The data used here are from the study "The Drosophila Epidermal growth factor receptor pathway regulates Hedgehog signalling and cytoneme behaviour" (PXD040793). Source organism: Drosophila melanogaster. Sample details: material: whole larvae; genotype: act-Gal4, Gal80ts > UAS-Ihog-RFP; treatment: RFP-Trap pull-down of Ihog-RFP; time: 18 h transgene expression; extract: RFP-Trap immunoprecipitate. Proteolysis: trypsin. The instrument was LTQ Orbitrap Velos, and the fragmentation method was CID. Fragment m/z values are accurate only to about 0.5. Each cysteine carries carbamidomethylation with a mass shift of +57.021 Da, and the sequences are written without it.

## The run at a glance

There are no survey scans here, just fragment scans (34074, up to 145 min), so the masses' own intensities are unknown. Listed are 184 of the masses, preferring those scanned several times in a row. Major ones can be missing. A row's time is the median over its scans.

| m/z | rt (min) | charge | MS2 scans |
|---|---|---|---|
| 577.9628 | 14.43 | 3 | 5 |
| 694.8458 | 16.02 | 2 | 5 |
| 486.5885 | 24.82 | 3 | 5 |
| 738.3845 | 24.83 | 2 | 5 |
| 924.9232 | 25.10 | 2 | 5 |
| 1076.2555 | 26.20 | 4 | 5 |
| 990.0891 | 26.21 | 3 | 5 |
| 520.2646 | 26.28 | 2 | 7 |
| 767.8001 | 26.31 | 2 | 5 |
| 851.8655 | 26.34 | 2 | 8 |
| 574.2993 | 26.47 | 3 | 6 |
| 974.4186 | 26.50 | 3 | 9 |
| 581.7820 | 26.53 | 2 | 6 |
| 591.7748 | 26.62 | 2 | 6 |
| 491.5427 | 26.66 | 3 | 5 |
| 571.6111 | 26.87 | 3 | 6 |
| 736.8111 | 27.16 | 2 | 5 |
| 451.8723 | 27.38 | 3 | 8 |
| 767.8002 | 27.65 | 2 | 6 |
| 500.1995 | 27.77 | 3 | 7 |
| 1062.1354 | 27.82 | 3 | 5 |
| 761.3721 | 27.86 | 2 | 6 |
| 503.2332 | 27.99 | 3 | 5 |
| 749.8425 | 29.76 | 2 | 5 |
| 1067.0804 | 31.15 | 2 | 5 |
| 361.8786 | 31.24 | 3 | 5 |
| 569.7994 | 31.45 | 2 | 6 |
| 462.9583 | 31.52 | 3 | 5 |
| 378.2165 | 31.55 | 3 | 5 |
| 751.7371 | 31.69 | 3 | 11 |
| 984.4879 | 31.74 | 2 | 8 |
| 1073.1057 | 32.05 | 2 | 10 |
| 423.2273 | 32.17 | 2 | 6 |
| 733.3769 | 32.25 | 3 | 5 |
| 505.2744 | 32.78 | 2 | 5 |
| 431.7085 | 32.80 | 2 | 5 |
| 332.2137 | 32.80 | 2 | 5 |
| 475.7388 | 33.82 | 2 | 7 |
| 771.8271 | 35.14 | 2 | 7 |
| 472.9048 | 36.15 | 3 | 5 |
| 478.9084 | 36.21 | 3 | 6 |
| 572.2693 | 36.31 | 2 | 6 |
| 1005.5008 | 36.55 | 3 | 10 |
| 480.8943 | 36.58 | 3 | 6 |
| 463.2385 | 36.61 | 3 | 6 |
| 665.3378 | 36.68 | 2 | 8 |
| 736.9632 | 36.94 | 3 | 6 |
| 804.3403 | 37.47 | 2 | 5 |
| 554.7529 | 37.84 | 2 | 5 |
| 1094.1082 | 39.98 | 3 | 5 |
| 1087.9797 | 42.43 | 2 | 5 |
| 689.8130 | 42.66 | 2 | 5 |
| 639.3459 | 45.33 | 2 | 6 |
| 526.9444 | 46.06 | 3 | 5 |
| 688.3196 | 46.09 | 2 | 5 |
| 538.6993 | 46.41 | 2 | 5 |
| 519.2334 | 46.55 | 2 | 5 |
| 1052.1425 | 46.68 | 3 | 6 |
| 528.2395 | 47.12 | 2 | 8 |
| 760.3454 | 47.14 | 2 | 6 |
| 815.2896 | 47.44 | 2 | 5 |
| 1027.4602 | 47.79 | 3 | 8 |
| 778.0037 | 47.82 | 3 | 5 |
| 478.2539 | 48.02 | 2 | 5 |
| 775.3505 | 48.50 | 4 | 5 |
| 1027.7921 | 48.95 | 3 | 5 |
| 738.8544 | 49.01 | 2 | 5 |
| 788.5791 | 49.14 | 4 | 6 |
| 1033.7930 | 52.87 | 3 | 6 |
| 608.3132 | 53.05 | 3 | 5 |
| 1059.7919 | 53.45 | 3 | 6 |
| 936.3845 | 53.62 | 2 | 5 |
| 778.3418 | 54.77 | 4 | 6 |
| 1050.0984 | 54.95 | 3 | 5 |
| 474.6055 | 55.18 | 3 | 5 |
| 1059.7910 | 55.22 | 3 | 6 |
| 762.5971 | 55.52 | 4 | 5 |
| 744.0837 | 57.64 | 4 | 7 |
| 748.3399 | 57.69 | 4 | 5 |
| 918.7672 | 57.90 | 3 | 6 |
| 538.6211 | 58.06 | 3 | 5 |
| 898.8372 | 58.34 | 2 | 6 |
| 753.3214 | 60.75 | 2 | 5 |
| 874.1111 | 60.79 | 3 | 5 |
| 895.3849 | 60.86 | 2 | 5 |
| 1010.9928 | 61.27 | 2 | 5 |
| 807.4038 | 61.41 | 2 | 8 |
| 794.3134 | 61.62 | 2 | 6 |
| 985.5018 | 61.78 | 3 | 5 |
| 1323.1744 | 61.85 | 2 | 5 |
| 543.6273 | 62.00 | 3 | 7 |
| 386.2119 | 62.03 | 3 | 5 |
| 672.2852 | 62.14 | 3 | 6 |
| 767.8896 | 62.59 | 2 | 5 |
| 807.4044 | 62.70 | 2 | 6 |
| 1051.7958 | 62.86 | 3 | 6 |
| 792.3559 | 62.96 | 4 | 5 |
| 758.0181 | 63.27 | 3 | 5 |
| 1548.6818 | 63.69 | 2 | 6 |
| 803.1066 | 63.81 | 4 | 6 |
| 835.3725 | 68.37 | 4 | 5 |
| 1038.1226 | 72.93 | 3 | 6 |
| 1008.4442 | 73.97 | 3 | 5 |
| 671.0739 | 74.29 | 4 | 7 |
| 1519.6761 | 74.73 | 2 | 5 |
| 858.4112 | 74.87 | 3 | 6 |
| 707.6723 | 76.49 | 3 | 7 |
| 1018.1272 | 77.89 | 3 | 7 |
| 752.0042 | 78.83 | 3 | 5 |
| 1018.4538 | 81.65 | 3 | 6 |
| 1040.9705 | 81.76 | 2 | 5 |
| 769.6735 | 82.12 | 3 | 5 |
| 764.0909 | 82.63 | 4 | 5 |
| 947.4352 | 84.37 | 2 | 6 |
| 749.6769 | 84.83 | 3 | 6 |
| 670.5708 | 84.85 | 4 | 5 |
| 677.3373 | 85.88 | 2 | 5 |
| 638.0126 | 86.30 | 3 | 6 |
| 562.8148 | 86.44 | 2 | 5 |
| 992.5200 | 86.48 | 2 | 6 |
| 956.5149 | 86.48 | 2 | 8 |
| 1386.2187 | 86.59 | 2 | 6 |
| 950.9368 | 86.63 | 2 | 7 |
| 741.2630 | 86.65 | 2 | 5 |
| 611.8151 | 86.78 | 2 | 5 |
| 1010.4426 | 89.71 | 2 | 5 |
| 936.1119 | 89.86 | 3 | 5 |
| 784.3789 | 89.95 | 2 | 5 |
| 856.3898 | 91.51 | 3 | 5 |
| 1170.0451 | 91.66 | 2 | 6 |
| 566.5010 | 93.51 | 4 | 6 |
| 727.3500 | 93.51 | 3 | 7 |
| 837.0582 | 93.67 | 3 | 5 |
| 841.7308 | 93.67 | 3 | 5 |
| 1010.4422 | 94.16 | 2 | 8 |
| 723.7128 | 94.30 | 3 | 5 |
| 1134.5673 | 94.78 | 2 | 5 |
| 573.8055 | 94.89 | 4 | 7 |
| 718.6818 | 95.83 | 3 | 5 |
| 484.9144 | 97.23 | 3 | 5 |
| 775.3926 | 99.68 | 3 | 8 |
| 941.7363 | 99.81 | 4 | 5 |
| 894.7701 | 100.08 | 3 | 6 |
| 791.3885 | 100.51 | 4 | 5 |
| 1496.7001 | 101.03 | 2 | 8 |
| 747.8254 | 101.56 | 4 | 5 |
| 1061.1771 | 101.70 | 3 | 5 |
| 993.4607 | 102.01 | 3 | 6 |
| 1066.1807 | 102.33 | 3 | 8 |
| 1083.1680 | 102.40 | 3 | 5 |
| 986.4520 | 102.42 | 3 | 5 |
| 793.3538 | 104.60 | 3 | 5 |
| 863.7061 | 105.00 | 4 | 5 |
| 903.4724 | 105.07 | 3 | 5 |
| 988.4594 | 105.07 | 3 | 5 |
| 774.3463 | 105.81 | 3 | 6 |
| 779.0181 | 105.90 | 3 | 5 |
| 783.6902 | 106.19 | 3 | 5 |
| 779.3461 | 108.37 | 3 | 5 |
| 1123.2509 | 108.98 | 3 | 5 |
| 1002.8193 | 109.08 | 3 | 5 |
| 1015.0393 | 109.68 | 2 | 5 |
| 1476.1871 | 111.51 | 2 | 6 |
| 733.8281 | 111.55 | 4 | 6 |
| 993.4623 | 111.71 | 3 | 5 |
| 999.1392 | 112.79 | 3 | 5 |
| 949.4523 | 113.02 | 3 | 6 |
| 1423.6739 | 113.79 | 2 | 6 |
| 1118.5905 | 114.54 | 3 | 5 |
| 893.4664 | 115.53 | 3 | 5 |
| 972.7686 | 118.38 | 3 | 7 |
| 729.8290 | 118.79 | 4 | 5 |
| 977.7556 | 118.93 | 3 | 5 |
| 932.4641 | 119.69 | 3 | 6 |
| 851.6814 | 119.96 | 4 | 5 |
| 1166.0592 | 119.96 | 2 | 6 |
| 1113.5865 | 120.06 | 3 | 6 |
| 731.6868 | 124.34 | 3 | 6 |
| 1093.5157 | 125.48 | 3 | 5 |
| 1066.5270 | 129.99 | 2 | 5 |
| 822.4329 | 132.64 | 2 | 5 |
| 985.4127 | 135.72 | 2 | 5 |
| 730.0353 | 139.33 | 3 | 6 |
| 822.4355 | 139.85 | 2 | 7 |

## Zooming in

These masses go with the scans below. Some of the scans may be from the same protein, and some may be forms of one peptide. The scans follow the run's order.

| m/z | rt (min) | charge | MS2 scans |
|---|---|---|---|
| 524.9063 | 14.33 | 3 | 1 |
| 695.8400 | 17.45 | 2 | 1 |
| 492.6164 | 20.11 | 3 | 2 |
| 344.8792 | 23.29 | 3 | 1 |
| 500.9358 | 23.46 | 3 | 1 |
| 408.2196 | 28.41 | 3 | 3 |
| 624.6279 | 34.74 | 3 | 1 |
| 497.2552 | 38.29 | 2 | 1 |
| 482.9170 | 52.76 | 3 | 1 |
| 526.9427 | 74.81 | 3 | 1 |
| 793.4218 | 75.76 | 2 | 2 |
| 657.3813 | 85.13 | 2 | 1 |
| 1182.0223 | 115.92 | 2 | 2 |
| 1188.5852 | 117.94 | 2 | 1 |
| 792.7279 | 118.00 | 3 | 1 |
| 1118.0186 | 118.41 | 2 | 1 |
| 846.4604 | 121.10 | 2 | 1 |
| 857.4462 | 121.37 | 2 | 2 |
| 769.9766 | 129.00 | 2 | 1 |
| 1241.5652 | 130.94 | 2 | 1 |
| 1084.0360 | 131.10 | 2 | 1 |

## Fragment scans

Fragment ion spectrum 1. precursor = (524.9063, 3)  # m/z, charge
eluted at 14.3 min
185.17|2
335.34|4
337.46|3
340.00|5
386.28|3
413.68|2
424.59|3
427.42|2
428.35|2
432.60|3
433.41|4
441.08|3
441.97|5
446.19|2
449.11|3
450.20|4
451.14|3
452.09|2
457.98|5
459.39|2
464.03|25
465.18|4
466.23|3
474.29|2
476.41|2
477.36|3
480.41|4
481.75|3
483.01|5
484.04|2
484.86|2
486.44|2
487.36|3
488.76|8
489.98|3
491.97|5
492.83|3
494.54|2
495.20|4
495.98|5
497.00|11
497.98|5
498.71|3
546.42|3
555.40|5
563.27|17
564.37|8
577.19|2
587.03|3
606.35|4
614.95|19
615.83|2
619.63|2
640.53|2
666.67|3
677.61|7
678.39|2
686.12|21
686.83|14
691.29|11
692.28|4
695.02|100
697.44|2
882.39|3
Ranked matches:
1. ALCTHNGQQVECR (near certain)
From: Modular serine protease (modSP, Q9VER6)
Ions assigned: y11²⁺ at 695.02 | y3 at 464.03 | y11-H2O²⁺ or y11-NH3²⁺ at 686.12 | y10²⁺ at 614.95 | y4 at 563.27 | y5 at 691.29 | b9-H2O²⁺ at 497.00 | y3 M+1 at 465.18 | y5 M+1 at 692.28 | b8 at 882.39 | b6 at 697.44 | b2 at 185.17

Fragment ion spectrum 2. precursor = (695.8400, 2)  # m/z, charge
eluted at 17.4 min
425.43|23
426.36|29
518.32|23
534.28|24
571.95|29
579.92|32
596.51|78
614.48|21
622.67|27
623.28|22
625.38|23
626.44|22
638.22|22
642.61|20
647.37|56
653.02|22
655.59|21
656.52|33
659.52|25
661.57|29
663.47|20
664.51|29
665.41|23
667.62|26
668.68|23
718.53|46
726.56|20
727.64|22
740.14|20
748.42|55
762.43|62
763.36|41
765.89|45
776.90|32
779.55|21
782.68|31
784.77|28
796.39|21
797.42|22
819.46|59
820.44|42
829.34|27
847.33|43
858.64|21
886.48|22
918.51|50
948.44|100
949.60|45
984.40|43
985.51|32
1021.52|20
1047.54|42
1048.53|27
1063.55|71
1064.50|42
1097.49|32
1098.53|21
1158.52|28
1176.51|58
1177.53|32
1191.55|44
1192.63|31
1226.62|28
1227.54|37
Ranked matches:
1. QAKDEATEEIEK (near certain)
From: V-type proton ATPase subunit G (Vha13, Q9XZH6)
Ions assigned: y8 at 948.44 | y10²⁺ at 596.51 | y9 at 1063.55 | y7 at 819.46 | y5 at 647.37 | y6 at 748.42 | y8 M+1 at 949.60 | y10 at 1191.55 | y9 M+1 at 1064.50 | y10 M+1 at 1192.63 | b11-H2O at 1226.62 | y4 at 518.32 | b6-H2O at 625.38

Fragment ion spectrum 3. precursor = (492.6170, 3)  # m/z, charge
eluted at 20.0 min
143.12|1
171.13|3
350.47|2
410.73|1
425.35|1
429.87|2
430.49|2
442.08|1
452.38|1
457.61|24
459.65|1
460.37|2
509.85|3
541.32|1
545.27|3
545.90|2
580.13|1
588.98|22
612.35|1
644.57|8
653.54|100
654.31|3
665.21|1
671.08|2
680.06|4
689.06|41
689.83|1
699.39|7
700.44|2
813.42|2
Ranked matches:
1. VAESAVVSRPHPVK (near certain)
From: Acetyl-coenzyme A synthetase (AcCoAS, Q9VP61)
Ions assigned: y12²⁺ at 653.54 | y13²⁺ at 689.06 | y11²⁺ at 588.98 | y12-H2O²⁺ at 644.57 | y13-H2O²⁺ at 680.06 | y10²⁺ at 545.27 | y9²⁺ at 509.85 | b2 at 171.13 | y8²⁺ at 460.37

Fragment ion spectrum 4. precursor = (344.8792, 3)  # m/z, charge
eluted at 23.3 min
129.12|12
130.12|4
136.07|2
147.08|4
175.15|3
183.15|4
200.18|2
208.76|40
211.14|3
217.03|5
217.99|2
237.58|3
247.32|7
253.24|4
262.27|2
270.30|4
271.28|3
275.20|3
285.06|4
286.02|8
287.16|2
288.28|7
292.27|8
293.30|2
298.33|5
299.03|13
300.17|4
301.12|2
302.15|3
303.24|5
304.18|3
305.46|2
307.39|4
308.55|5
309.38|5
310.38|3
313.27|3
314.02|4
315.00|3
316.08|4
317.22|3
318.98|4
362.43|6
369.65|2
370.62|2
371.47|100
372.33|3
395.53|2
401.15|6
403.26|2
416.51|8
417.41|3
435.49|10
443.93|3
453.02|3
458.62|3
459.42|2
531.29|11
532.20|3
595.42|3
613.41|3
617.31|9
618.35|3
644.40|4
Ranked matches:
1. YKPLDLRK (near certain)
From: Large ribosomal subunit protein uL29 (RpL35-RA, C6SV02)
Ions assigned: y6²⁺ at 371.47 | y3²⁺ at 208.76 | y1-H2O at 129.12 | y4 at 531.29 | y7²⁺ at 435.49 | b5 at 617.31 | b2 at 292.27 | y2 at 303.24 | y1 at 147.08 | y5 at 644.40 | y4 M+1 at 532.20 | b5 M+1 at 618.35

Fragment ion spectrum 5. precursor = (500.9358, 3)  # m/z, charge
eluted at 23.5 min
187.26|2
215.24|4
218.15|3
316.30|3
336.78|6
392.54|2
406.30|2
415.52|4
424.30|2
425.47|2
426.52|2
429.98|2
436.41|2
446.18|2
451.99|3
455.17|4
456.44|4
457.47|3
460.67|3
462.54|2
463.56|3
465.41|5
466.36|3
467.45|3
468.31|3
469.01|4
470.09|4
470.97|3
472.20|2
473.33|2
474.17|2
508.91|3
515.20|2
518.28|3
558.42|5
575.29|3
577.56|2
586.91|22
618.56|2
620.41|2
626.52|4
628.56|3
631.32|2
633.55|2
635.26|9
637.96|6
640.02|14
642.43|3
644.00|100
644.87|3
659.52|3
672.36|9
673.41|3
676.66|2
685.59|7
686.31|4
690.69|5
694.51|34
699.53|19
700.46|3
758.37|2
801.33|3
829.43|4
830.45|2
Ranked matches:
1. LTNGVSKEPEVEAK (near certain)
From: Probable elongation factor 1-delta (eEF1delta, Q9VL18)
Ions assigned: y12²⁺ at 644.00 | y13²⁺ at 694.51 | y11²⁺ at 586.91 | y6 at 672.36 | y12-H2O²⁺ or y12-NH3²⁺ at 635.26 | b2 at 215.24 | b8 at 829.43 | y5 at 575.29 | y7 at 801.33 | y6 M+1 at 673.41 | y2 at 218.15 | y4 at 446.18 | b8 M+1 at 830.45

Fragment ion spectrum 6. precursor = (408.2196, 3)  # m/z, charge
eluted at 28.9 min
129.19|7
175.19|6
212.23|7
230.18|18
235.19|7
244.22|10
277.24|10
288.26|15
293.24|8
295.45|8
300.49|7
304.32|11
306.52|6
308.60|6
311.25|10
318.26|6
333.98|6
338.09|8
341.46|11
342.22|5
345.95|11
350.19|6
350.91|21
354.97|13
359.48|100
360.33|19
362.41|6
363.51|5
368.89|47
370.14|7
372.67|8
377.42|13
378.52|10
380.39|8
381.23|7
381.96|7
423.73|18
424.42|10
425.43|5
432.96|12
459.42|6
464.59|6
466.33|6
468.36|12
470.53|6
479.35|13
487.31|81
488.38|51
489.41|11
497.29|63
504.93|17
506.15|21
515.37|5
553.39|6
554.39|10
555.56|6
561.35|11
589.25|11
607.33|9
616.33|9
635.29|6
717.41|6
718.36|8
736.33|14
Ranked matches:
1. TKFETEQALR (near certain)
From: Keratin, type I cytoskeletal 17 (KRT17, Q04695, Homo sapiens) (or a close relative), a common contaminant
Ions assigned: y6²⁺ at 359.48 | y4 at 487.31 | y8²⁺ at 497.29 | b6²⁺ at 368.89 | b4 at 506.15 | y7²⁺ or b7-H2O²⁺ at 423.73 | b2 at 230.18 | y2 at 288.26 | b6 at 736.33 | b8²⁺ at 468.36 | b7²⁺ at 432.96 | y9²⁺ at 561.35 | b5²⁺ at 304.32 | y4²⁺ at 244.22 | y5 at 616.33 | b5 at 607.33 | b6-H2O at 718.36 | b2-H2O at 212.23 | y6 at 717.41 | y1 at 175.19

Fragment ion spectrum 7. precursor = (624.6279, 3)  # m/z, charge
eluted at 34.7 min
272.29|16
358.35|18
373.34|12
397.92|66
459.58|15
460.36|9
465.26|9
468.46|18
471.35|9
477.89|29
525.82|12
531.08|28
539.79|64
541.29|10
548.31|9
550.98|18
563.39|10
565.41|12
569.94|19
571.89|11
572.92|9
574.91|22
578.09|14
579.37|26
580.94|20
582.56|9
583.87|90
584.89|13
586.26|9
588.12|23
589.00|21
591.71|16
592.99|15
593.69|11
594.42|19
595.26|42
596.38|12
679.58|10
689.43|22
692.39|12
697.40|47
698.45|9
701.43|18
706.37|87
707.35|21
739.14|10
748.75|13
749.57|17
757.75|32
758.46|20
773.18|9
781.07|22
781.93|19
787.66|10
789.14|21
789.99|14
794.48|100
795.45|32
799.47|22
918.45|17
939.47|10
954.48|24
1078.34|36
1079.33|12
Ranked matches:
1. AAHPSNQPDCPPELPNK (near certain)
From: Probable maleylacetoacetate isomerase 2 (GstZ2, Q9VHD2)
Ions assigned: y7 at 794.48 | y10²⁺ at 583.87 | b7 at 706.37 | y7²⁺ at 397.92 | b10²⁺ at 539.79 | y6 at 697.40 | b10 at 1078.34 | y7 M+1 at 795.45 | b14²⁺ at 757.75 | y8²⁺ at 477.89 | b11-H2O²⁺ at 579.37 | y8 at 954.48 | b7 M+1 at 707.35 | y3 at 358.35 | b13²⁺ at 701.43 | b9 at 918.45 | b10 M+1 at 1079.33 | y4 at 471.35 | y6 M+1 at 698.45

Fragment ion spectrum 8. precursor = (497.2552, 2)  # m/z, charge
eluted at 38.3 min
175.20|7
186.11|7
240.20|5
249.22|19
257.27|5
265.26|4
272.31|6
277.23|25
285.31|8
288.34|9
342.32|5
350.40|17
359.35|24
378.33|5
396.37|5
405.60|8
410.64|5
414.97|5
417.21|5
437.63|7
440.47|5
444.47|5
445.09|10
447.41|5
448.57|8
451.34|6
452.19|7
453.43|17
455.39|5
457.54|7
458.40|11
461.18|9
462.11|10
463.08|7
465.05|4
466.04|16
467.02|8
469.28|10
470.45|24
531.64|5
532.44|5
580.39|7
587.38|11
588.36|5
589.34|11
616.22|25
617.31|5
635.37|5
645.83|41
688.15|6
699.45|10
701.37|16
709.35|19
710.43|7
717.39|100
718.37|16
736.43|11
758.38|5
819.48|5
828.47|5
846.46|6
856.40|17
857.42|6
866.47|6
Relative to scan 6, this peptide measures about 229.14 Da lighter. Recurring here: scan 6's y1, y2 and y6. Shifted by that mass: scan 6's b4 to 277.23 (b2 here), b5 to 378.33 (b3 here).
Ranked matches:
1. FETEQALR (very likely)
From: Keratin, type I cytoskeletal 17 (KRT17, Q04695, Homo sapiens) (or a close relative), a common contaminant
Ions assigned: y6 at 717.39 | b2 at 277.23 | y3 at 359.35 | y4-NH3 at 470.45 | a2 at 249.22 | a3 or y6-H2O²⁺ at 350.40 | y6 M+1 at 718.37 | y6-H2O at 699.45 | y2 at 288.34 | y1 at 175.20 | y7 at 846.46 | y7-H2O at 828.47 | b7 at 819.48 | b3 at 378.33 | y3-NH3 at 342.32 | b5 at 635.37

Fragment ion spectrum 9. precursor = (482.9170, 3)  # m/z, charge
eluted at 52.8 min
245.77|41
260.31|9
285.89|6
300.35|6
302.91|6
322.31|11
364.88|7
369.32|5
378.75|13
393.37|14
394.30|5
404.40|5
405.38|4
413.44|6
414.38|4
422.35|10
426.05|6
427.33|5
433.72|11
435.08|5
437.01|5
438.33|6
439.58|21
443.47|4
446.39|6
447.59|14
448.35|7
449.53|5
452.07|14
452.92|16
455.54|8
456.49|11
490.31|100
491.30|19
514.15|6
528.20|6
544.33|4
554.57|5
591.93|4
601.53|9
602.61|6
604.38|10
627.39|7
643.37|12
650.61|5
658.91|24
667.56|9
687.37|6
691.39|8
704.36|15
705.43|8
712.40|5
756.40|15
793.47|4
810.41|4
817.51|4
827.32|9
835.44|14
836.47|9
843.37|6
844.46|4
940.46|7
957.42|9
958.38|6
Ranked matches:
1. IDRELESNPAFR (near certain)
From: Probable maleylacetoacetate isomerase 2 (GstZ2, Q9VHD2)
Ions assigned: y4 at 490.31 | y4²⁺ at 245.77 | y4 M+1 at 491.30 | b6 at 756.40 | y3 at 393.37 | b6²⁺ at 378.75 | y2 at 322.31 | b7²⁺ at 422.35 | y5 at 604.38 | b8 at 957.42 | y11²⁺ at 667.56 | y6 at 691.39 | b5 at 627.39 | b8-NH3 at 940.46 | b7 at 843.37 | b8 M+1 at 958.38 | y3 M+1 at 394.30

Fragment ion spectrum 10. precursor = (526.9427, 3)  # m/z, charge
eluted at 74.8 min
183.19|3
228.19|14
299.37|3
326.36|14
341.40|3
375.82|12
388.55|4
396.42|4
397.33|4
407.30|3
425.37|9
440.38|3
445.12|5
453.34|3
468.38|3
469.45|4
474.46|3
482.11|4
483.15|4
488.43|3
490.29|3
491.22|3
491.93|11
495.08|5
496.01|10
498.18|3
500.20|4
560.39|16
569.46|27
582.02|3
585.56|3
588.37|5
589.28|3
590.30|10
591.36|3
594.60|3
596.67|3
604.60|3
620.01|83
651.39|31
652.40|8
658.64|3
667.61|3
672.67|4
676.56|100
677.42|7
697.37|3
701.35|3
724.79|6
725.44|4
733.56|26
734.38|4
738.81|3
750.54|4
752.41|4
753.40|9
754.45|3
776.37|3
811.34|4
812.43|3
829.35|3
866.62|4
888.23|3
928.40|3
Ranked matches:
1. LNITEEEVPEHIR (near certain)
From: SD01558p (mcw, Q8T9G7)
Ions assigned: y11²⁺ at 676.56 | y10²⁺ at 620.01 | y5 at 651.39 | y9²⁺ at 569.46 | y12²⁺ at 733.56 | y9-H2O²⁺ at 560.39 | y5²⁺ at 326.36 | b2 at 228.19 | y6²⁺ at 375.82 | y8-H2O²⁺ at 496.01 | y3 at 425.37 | y5 M+1 at 652.40 | y6 at 750.54 | b7 at 829.35 | b3 at 341.40 | y7²⁺ at 440.38 | b8 at 928.40

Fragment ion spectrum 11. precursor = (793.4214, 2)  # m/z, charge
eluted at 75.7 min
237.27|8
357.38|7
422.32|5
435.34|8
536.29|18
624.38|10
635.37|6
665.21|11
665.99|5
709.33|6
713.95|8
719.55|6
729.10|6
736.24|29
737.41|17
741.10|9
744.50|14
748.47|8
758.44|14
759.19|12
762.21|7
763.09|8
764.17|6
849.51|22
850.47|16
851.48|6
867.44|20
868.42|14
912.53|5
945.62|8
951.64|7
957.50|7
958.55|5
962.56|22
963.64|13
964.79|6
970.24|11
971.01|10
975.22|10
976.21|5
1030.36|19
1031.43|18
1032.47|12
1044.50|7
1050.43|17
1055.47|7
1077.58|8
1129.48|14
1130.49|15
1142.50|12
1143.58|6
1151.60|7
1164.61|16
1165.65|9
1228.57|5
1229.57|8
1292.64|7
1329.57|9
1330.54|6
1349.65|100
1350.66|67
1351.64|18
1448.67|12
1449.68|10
Ranked matches:
1. HVGQSDILTVTPYR (near certain)
From: SD01558p (mcw, Q8T9G7)
Ions assigned: y12 at 1349.65 | y12 M+1 at 1350.66 | y6 at 736.24 | y8 at 962.56 | y7 at 849.51 | y4 at 536.29 | b10 at 1050.43 | y10 at 1164.61 | b8 at 850.47 | y8 M+1 at 963.64 | y13 at 1448.67 | y13 M+1 at 1449.68 | b6 at 624.38 | y10 M+1 at 1165.65 | y9 at 1077.58 | y3 at 435.34 | y8-NH3 at 945.62 | b2 at 237.27 | b11 at 1151.60 | y11 at 1292.64 | b9 at 951.64 | y5 at 635.37 | b8 M+1 at 851.48 | a7 at 709.33 | b4 at 422.32

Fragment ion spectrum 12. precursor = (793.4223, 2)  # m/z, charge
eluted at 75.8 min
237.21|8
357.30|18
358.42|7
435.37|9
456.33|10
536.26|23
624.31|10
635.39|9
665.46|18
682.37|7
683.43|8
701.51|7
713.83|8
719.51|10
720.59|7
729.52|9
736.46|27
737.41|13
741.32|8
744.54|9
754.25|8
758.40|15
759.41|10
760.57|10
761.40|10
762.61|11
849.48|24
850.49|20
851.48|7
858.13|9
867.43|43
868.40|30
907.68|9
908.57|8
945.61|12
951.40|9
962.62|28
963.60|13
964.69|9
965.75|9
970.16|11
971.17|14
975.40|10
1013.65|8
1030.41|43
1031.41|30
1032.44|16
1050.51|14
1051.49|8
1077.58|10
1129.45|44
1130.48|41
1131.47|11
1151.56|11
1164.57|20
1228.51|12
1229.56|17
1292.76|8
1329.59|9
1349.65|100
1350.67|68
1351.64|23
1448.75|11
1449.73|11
Same precursor as scan 11 and at about the same time. Recurring here: that scan's y6, y7, y8, y9, y10, y11, y12 and y13.
Ranked matches:
1. HVGQSDILTVTPYR (near certain)
From: SD01558p (mcw, Q8T9G7)
Ions assigned: y12 at 1349.65 | y12 M+1 at 1350.67 | y8 at 962.62 | y6 at 736.46 | y7 at 849.48 | y4 at 536.26 | y10 at 1164.57 | b10 at 1050.51 | y8 M+1 at 963.60 | y8-NH3 at 945.61 | y13 M+1 at 1449.73 | b11 at 1151.56 | y13 at 1448.75 | y9 at 1077.58 | b6 at 624.31 | y6-NH3 or b7-H2O at 719.51 | y5 at 635.39 | y3 at 435.37 | b9 at 951.40 | b10 M+1 at 1051.49 | b2 at 237.21 | y11 at 1292.76

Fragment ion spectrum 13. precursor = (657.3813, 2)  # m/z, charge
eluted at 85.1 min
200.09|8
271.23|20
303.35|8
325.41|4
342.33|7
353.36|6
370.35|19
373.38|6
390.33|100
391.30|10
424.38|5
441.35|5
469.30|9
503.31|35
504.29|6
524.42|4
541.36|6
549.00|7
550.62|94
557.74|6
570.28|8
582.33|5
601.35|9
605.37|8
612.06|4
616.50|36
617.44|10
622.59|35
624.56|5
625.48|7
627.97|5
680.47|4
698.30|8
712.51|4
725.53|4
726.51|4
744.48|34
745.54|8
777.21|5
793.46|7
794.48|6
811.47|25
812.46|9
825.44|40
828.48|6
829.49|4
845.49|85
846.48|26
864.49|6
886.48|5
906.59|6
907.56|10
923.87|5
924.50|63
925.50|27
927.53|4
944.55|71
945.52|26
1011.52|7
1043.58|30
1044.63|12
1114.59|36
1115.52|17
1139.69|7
Ranked matches:
1. AQAVVTQILSQR (near certain)
From: Death resistor Adh domain containing target, isoform C (Drat, Q961L4)
Ions assigned: y3 at 390.33 | y7 at 845.49 | y8 at 944.55 | b9 at 924.50 | y10 at 1114.59 | y5 at 616.50 | y4 at 503.31 | y6 at 744.48 | y9 at 1043.58 | b9 M+1 at 925.50 | y8 M+1 at 945.52 | y7 M+1 at 846.48 | b8 at 811.47 | b3 at 271.23 | b4 at 370.35 | y10 M+1 at 1115.52 | y9 M+1 at 1044.63 | y5 M+1 at 617.44 | b9-NH3 at 907.56 | y3 M+1 at 391.30 | b5 at 469.30 | b8 M+1 at 812.46 | b2 at 200.09 | y6 M+1 at 745.54 | b7 at 698.30 | b6 at 570.28 | y2 at 303.35 | a4 at 342.33 | b10 at 1011.52 | b8-H2O at 793.46 | b11 at 1139.69 | b9-H2O at 906.59 | b4-NH3 at 353.36 | y4 M+1 at 504.29 | y7-NH3 at 828.48 | a5 at 441.35 | y8-NH3 at 927.53 | b7-H2O at 680.47

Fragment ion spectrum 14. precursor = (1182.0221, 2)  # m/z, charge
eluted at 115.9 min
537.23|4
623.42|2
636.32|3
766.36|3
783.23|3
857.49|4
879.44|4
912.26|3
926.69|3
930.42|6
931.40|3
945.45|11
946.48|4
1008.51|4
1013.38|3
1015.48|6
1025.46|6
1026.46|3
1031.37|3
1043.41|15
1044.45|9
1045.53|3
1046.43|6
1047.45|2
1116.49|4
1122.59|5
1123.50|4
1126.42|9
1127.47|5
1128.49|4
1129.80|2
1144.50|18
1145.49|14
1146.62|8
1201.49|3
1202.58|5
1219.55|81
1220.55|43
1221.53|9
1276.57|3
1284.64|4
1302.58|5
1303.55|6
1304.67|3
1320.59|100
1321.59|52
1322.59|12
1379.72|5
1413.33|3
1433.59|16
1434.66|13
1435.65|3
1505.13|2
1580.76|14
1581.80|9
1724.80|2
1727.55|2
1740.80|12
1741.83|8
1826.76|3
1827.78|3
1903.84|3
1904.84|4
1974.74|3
Ranked matches:
1. GECLYCFITPNENEVFDQK (near certain)
From: Acetyl-coenzyme A synthetase (AcCoAS, Q9VP61)
Ions assigned: y11 at 1320.59 | y10 at 1219.55 | y11 M+1 at 1321.59 | y10 M+1 at 1220.55 | b9 at 1144.50 | y12 at 1433.59 | b8 at 1043.41 | b9 M+1 at 1145.49 | y13 at 1580.76 | y12 M+1 at 1434.66 | y14 at 1740.80 | b8 M+1 at 1044.45 | y13 M+1 at 1581.80 | b9-H2O at 1126.42 | y14 M+1 at 1741.83 | b8-H2O at 1025.46 | y11-NH3 at 1303.55 | a8 at 1015.48 | b7 at 930.42 | y9 at 1122.59 | y10-NH3 at 1202.58 | y11-H2O at 1302.58 | y7 at 879.44 | y4 at 537.23 | y8 at 1008.51 | y9 M+1 at 1123.50 | a9 at 1116.49 | y15 M+1 at 1904.84 | y11-NH3 M+1 at 1304.67 | b15 at 1826.76 | b15 M+1 at 1827.78 | y5 at 636.32 | b8-H2O M+1 at 1026.46 | b7 M+1 at 931.40 | y10-H2O at 1201.49 | b6 at 783.23 | y15 at 1903.84 | b7-H2O at 912.26 | b14 at 1727.55

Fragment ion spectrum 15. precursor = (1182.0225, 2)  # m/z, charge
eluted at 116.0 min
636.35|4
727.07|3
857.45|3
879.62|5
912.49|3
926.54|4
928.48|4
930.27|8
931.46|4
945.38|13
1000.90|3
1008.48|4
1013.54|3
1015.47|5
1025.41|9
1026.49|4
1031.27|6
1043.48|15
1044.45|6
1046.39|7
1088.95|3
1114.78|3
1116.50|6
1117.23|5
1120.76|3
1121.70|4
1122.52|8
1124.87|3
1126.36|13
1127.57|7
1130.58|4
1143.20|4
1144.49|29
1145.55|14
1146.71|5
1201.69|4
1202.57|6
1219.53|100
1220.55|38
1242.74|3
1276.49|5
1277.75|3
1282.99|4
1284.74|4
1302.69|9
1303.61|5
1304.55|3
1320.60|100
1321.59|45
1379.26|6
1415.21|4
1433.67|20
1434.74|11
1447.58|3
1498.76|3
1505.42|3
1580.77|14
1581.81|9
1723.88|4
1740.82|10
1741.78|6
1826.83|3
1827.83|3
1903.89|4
The same precursor as scan 14 and at about the same time. Shared peaks include scan 14's y8, y9, y10, y11, y12, y13, y14 and y15.
Ranked matches:
1. GECLYCFITPNENEVFDQK (near certain)
From: Acetyl-coenzyme A synthetase (AcCoAS, Q9VP61)
Ions assigned: y10 at 1219.53 | y11 at 1320.60 | y11 M+1 at 1321.59 | y10 M+1 at 1220.55 | b9 at 1144.49 | y12 at 1433.67 | b8 at 1043.48 | b9 M+1 at 1145.55 | y13 at 1580.77 | b9-H2O at 1126.36 | y12 M+1 at 1434.74 | y14 at 1740.82 | b8-H2O at 1025.41 | y13 M+1 at 1581.81 | y11-H2O at 1302.69 | b7 at 930.27 | y9 at 1122.52 | y10-NH3 at 1202.57 | b8 M+1 at 1044.45 | y14 M+1 at 1741.78 | a9 at 1116.50 | a8 at 1015.47 | b8-H2O M+1 at 1026.49 | y10-H2O at 1201.69 | y8 at 1008.48 | y15 at 1903.89 | y5 at 636.35 | b7 M+1 at 931.46 | b15 M+1 at 1827.83 | b7-H2O at 912.49 | b15 at 1826.83

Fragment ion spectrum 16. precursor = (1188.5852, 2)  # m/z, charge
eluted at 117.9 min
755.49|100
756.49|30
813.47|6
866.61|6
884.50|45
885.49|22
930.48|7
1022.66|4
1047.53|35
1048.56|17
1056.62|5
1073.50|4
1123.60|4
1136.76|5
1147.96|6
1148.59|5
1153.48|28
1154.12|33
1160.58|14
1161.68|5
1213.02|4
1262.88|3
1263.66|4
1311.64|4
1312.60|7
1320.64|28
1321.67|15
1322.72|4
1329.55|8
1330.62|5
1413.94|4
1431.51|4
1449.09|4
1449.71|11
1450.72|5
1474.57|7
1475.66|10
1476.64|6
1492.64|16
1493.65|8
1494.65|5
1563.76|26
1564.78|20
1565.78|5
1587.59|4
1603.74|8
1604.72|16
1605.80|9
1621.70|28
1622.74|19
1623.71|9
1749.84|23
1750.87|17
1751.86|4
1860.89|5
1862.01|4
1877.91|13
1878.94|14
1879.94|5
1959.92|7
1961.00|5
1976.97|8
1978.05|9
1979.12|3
Ranked matches:
1. NVSVVQWNECLYEPQLIER (near certain)
From: Death resistor Adh domain containing target, isoform C (Drat, Q961L4)
Ions assigned: y6 at 755.49 | y7 at 884.50 | y8 at 1047.53 | y6 M+1 at 756.49 | b13 at 1621.70 | y10 at 1320.64 | y12 at 1563.76 | y13 at 1749.84 | y7 M+1 at 885.49 | y12 M+1 at 1564.78 | b13 M+1 at 1622.74 | y8 M+1 at 1048.56 | y13 M+1 at 1750.87 | b12 at 1492.64 | b13-NH3 at 1604.72 | y10 M+1 at 1321.67 | y9 at 1160.58 | y14 M+1 at 1878.94 | y14 at 1877.91 | y11 at 1449.71 | b12-NH3 at 1475.66 | y15 M+1 at 1978.05 | b13-NH3 M+1 at 1605.80 | b12 M+1 at 1493.65 | b13-H2O at 1603.74 | y15 at 1976.97 | b11 at 1329.55 | b11-NH3 at 1312.60 | y14-H2O²⁺ at 930.48 | b7 at 813.47 | b12-NH3 M+1 at 1476.64 | b9 at 1056.62 | y11 M+1 at 1450.72 | y14-NH3 at 1860.89 | b11 M+1 at 1330.62 | y9 M+1 at 1161.68 | y14-NH3 M+1 at 1862.01 | b11-H2O at 1311.64

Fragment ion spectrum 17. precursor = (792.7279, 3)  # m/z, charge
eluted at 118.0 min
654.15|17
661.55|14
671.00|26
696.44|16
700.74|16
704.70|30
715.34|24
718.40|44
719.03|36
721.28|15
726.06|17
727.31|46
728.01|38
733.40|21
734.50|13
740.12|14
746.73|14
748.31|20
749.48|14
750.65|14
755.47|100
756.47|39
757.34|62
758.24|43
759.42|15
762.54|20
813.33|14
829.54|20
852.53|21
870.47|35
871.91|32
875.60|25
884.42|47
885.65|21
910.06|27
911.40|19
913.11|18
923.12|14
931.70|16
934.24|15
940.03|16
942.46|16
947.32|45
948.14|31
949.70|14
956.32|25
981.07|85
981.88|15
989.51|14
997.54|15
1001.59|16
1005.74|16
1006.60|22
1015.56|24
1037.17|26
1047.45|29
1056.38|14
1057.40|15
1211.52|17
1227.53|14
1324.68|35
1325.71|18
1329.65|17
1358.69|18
The same neutral mass as scan 16, at another charge and at about the same time. Recurring here: that scan's b7, b9, b11, y6, y7 and y8.
Ranked matches:
1. NVSVVQWNECLYEPQLIER (very likely)
From: Death resistor Adh domain containing target, isoform C (Drat, Q961L4)
Ions assigned: y6 at 755.47 | y7 at 884.42 | y6 M+1 at 756.47 | y8 at 1047.45 | b17²⁺ at 1037.17 | y13²⁺ at 875.60 | b11 at 1329.65 | b7 at 813.33 | b9 at 1056.38 | b12²⁺ at 746.73

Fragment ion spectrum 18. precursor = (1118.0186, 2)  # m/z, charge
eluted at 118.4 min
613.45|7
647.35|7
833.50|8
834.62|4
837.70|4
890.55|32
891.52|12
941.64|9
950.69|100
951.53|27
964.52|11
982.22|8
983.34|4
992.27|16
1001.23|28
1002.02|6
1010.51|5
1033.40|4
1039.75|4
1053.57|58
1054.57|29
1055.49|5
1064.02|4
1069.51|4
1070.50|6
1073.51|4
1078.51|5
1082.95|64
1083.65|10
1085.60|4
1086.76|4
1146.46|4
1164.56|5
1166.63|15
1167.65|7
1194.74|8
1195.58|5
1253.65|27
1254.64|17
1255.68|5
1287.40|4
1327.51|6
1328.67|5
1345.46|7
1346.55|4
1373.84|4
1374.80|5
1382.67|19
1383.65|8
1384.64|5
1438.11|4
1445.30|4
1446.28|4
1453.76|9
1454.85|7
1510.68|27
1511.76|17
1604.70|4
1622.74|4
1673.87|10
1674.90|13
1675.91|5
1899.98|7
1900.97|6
Ranked matches:
1. SFTPEYGAESIYGGYYFGVK (near certain)
From: Coatomer subunit beta' (beta'COP, O62621)
Ions assigned: y17²⁺ at 950.69 | y9 at 1053.57 | y8 at 890.55 | y9 M+1 at 1054.57 | y18²⁺ at 1001.23 | y14 at 1510.68 | y11 at 1253.65 | y12 at 1382.67 | y14 M+1 at 1511.76 | y11 M+1 at 1254.64 | y18-H2O²⁺ at 992.27 | y10 at 1166.63 | y15 M+1 at 1674.90 | y8 M+1 at 891.52 | b9-H2O at 964.52 | y15 at 1673.87 | y17-H2O²⁺ at 941.64 | y13 at 1453.76 | y12 M+1 at 1383.65 | y7 at 833.50 | y10 M+1 at 1167.65 | y13 M+1 at 1454.85 | y5 at 613.45 | y17 at 1899.98 | y17 M+1 at 1900.97 | b11-H2O at 1164.56 | b10 at 1069.51 | b15 at 1622.74 | y7 M+1 at 834.62 | b15-H2O at 1604.70

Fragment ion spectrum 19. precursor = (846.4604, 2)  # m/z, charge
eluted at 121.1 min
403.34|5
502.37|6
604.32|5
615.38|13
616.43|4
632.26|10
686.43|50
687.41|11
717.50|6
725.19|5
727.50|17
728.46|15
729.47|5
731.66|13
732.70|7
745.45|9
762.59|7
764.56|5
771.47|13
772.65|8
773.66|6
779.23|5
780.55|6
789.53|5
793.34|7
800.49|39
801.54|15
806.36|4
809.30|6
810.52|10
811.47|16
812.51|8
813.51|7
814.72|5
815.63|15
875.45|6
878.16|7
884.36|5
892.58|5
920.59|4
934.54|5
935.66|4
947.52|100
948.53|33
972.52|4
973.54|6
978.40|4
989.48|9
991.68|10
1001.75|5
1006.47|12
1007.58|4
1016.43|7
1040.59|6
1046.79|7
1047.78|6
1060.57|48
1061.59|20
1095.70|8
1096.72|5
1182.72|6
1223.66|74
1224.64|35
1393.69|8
Ranked matches:
1. INAGIYIFNPSVLDR (near certain)
From: Mannose-1-phosphate guanylyltransferase catalytic subunit beta (Gmppb, Q7JZB4)
Ions assigned: y8 at 947.52 | y10 at 1223.66 | y6 at 686.43 | y9 at 1060.57 | y7 at 800.49 | y10 M+1 at 1224.64 | y8 M+1 at 948.53 | y9 M+1 at 1061.59 | b7-H2O at 727.50 | y7 M+1 at 801.54 | b6-NH3 at 615.38 | b9 at 1006.47 | y6 M+1 at 687.41 | b6 at 632.26 | b7 at 745.45 | b9-NH3 at 989.48 | y12 at 1393.69 | y4 at 502.37 | b8-NH3 at 875.45 | a7 at 717.50 | b8 at 892.58 | a6 at 604.32 | y3 at 403.34 | b9 M+1 at 1007.58 | b6-NH3 M+1 at 616.43

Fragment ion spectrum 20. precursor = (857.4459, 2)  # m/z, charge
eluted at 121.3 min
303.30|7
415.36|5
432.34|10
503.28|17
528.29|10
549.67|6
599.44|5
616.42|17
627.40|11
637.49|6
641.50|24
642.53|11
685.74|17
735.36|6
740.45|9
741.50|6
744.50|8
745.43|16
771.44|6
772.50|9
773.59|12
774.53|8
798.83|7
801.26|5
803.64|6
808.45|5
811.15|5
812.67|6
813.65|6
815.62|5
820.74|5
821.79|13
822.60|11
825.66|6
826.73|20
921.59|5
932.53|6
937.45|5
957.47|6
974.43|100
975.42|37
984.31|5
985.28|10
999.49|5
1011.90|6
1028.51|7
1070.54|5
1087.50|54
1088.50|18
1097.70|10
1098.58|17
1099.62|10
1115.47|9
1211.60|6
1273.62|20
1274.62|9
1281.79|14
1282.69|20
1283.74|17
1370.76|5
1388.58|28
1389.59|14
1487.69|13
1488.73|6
Ranked matches:
1. ILVDWINDELAEQR (near certain)
From: GH23568p (parvin, Q9VWD0)
Ions assigned: y8 at 974.43 | y9 at 1087.50 | y8 M+1 at 975.42 | y11 at 1388.58 | y10 at 1273.62 | b11 at 1282.69 | y9 M+1 at 1088.50 | y4 at 503.28 | b9 at 1098.58 | y5 at 616.42 | b11 M+1 at 1283.74 | y6 at 745.43 | y11 M+1 at 1389.59 | y12 at 1487.69 | b5 at 627.40 | y3 at 432.34 | b9 M+1 at 1099.62 | b6 at 740.45 | y10 M+1 at 1274.62 | y12²⁺ at 744.50 | y2 at 303.30 | y8-NH3 at 957.47 | b10 at 1211.60 | y10²⁺ at 637.49 | y12-H2O²⁺ at 735.36 | y12 M+1 at 1488.73 | y3-NH3 at 415.36 | y11-H2O at 1370.76

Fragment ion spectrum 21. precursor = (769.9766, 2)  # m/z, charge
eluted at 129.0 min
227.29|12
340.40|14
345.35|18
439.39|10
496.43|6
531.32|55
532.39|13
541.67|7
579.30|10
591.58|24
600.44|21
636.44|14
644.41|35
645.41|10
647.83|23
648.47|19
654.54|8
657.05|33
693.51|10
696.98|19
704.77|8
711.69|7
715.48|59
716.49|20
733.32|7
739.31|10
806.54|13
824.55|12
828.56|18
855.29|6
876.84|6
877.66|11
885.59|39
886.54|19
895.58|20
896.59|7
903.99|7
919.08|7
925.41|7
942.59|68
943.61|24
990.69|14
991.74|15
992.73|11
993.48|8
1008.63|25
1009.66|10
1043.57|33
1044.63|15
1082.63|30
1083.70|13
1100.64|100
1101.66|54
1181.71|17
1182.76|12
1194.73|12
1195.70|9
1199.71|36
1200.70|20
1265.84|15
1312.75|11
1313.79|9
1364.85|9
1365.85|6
Ranked matches:
1. ILIVGTGGLALWAVR (near certain)
From: Death resistor Adh domain containing target, isoform C (Drat, Q961L4)
Ions assigned: y11 at 1100.64 | y9 at 942.59 | y6 at 715.48 | y4 at 531.32 | y11 M+1 at 1101.66 | y8 at 885.59 | y12 at 1199.71 | y5 at 644.41 | y10 at 1043.57 | y13²⁺ at 657.05 | y11-H2O at 1082.63 | b11 at 1008.63 | y9 M+1 at 943.61 | y12²⁺ at 600.44 | y12 M+1 at 1200.70 | y6 M+1 at 716.49 | b10 at 895.58 | y8 M+1 at 886.54 | y7 at 828.56 | y3 at 345.35 | y12-H2O at 1181.71 | y10 M+1 at 1044.63 | b13 at 1265.84 | b3 at 340.40 | b7-H2O at 636.44 | b11-H2O at 990.69 | b9-H2O at 806.54 | y4 M+1 at 532.39 | y11-H2O M+1 at 1083.70 | b9 at 824.55 | b12 at 1194.73 | b2 at 227.29 | y12-H2O M+1 at 1182.76 | b10-H2O at 877.66 | y13 at 1312.75 | y5 M+1 at 645.41 | b8-H2O at 693.51 | b11 M+1 at 1009.66 | b4 at 439.39 | y13 M+1 at 1313.79 | b12 M+1 at 1195.70 | b14 at 1364.85 | b7 at 654.54 | y9-NH3 at 925.41 | b10 M+1 at 896.59 | b5 at 496.43 | b14 M+1 at 1365.85

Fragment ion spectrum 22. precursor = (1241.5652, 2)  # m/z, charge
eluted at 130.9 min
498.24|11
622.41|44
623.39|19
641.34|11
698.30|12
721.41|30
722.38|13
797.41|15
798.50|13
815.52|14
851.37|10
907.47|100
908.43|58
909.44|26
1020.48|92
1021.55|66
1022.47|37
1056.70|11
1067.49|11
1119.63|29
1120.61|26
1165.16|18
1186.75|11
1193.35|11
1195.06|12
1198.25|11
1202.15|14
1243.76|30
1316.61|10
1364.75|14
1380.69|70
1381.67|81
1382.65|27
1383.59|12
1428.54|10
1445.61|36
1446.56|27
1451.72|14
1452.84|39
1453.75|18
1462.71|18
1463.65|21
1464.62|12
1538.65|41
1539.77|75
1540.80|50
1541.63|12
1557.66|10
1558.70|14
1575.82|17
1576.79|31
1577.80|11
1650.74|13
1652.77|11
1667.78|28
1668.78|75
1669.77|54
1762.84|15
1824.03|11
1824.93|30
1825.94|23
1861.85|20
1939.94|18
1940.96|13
Ranked matches:
1. EGLEDDGVESAFNVLGEVSECVK (very likely)
From: Coatomer subunit beta' (beta'COP, O62621)
Ions assigned: y8 at 907.47 | y9 at 1020.48 | y12 at 1380.69 | y9 M+1 at 1021.55 | y8 M+1 at 908.43 | y5 at 622.41 | y14 at 1538.65 | b14-NH3 at 1445.61 | y6 at 721.41 | y10 at 1119.63 | y15 at 1667.78 | b14-NH3 M+1 at 1446.56 | y10 M+1 at 1120.61 | b14 M+1 at 1463.65 | y5 M+1 at 623.39 | b14 at 1462.71 | b15 at 1575.82 | b8-H2O at 797.41 | b8 at 815.52 | b15-NH3 at 1558.70 | y13 at 1451.72 | y15-NH3 at 1650.74 | y6 M+1 at 722.38 | b7-H2O at 698.30 | y17 at 1824.03 | b6-H2O at 641.34 | b15-H2O at 1557.66

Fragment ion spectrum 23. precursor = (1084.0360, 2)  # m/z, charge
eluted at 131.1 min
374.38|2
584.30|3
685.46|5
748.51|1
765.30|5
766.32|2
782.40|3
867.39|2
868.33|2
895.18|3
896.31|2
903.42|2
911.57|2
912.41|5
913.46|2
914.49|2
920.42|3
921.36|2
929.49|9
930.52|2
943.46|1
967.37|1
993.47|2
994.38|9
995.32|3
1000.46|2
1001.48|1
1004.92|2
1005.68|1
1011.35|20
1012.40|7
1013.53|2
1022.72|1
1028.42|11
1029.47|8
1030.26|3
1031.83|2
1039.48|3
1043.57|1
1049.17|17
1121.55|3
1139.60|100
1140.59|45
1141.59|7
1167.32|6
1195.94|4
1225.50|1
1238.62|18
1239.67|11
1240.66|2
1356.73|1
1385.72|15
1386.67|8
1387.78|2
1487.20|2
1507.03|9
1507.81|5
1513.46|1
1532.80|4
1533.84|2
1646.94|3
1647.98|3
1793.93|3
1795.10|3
Ranked matches:
1. NCVFNFFVPIEDTPALGAR (near certain)
From: Death resistor Adh domain containing target, isoform C (Drat, Q961L4)
Ions assigned: y11 at 1139.60 | y11 M+1 at 1140.59 | b8-NH3 at 1011.35 | b10 or y12 at 1238.62 | y13 at 1385.72 | b8 at 1028.42 | y9 or b7 at 929.49 | y13 M+1 at 1386.67 | b8 M+1 at 1029.47 | b8-NH3 M+1 at 1012.40 | b6-NH3 at 765.30 | y7 at 685.46 | y14 at 1532.80 | y15 M+1 at 1647.98 | y11-H2O at 1121.55 | y16 M+1 at 1795.10 | y15 at 1646.94 | y16 at 1793.93 | y6 at 584.30 | y14 M+1 at 1533.84 | a8 at 1000.46 | b6-NH3 M+1 at 766.32

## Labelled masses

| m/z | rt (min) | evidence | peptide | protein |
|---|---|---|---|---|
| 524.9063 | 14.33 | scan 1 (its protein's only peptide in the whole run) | ALCTHNGQQVECR | modSP (rests on one peptide) |
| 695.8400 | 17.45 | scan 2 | QAKDEATEEIEK | Vha13 |
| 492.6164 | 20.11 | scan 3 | VAESAVVSRPHPVK | AcCoAS |
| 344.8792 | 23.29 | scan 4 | YKPLDLRK | RpL35-RA |
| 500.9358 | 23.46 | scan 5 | LTNGVSKEPEVEAK | eEF1delta |
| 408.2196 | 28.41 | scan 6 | TKFETEQALR | KRT17 of Homo sapiens (or a close relative), a contaminant |
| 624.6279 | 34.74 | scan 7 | AAHPSNQPDCPPELPNK | GstZ2 |
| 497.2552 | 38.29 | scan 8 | FETEQALR | KRT17 of Homo sapiens (or a close relative), a contaminant |
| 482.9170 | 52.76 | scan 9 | IDRELESNPAFR | GstZ2 |
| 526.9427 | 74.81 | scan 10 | LNITEEEVPEHIR | mcw |
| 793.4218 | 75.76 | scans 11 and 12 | HVGQSDILTVTPYR | mcw |
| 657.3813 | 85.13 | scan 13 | AQAVVTQILSQR | Drat |
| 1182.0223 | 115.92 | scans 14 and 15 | GECLYCFITPNENEVFDQK | AcCoAS |
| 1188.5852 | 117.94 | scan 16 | NVSVVQWNECLYEPQLIER | Drat |
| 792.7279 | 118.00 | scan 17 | NVSVVQWNECLYEPQLIER | Drat |
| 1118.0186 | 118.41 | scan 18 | SFTPEYGAESIYGGYYFGVK | beta'COP |
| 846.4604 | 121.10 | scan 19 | INAGIYIFNPSVLDR | Gmppb |
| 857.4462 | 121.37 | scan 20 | ILVDWINDELAEQR | parvin |
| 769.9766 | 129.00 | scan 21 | ILIVGTGGLALWAVR | Drat |
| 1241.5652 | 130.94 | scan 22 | EGLEDDGVESAFNVLGEVSECVK | beta'COP |
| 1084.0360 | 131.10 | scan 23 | NCVFNFFVPIEDTPALGAR | Drat |

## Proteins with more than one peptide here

- Scans 3, 14 and 15: 2 peptides of Acetyl-coenzyme A synthetase (AcCoAS, Q9VP61). These scans cover residues 563-595 of its 670 residues.
- Scans 6 and 8: 2 peptides of Keratin, type I cytoskeletal 17 (KRT17, Q04695, Homo sapiens), a common contaminant. These scans cover residues 171-180 of its 432 residues.
- Scans 7 and 9: 2 peptides of Probable maleylacetoacetate isomerase 2 (GstZ2, Q9VHD2). These scans cover residues 199-227 of its 227 residues.
- Scans 10, 11 and 12: 2 peptides of SD01558p (mcw, Q8T9G7). These scans cover residues 17-29 and 111-124 of its 299 residues.
- Scans 13, 16, 17, 21 and 23: 4 peptides of Death resistor Adh domain containing target, isoform C (Drat, Q961L4). These scans cover residues 72-90, 226-237, 248-262 and 296-314 of its 434 residues.
- Scans 18 and 22: 2 peptides of Coatomer subunit beta' (beta'COP, O62621). These scans cover residues 425-444 and 505-527 of its 914 residues.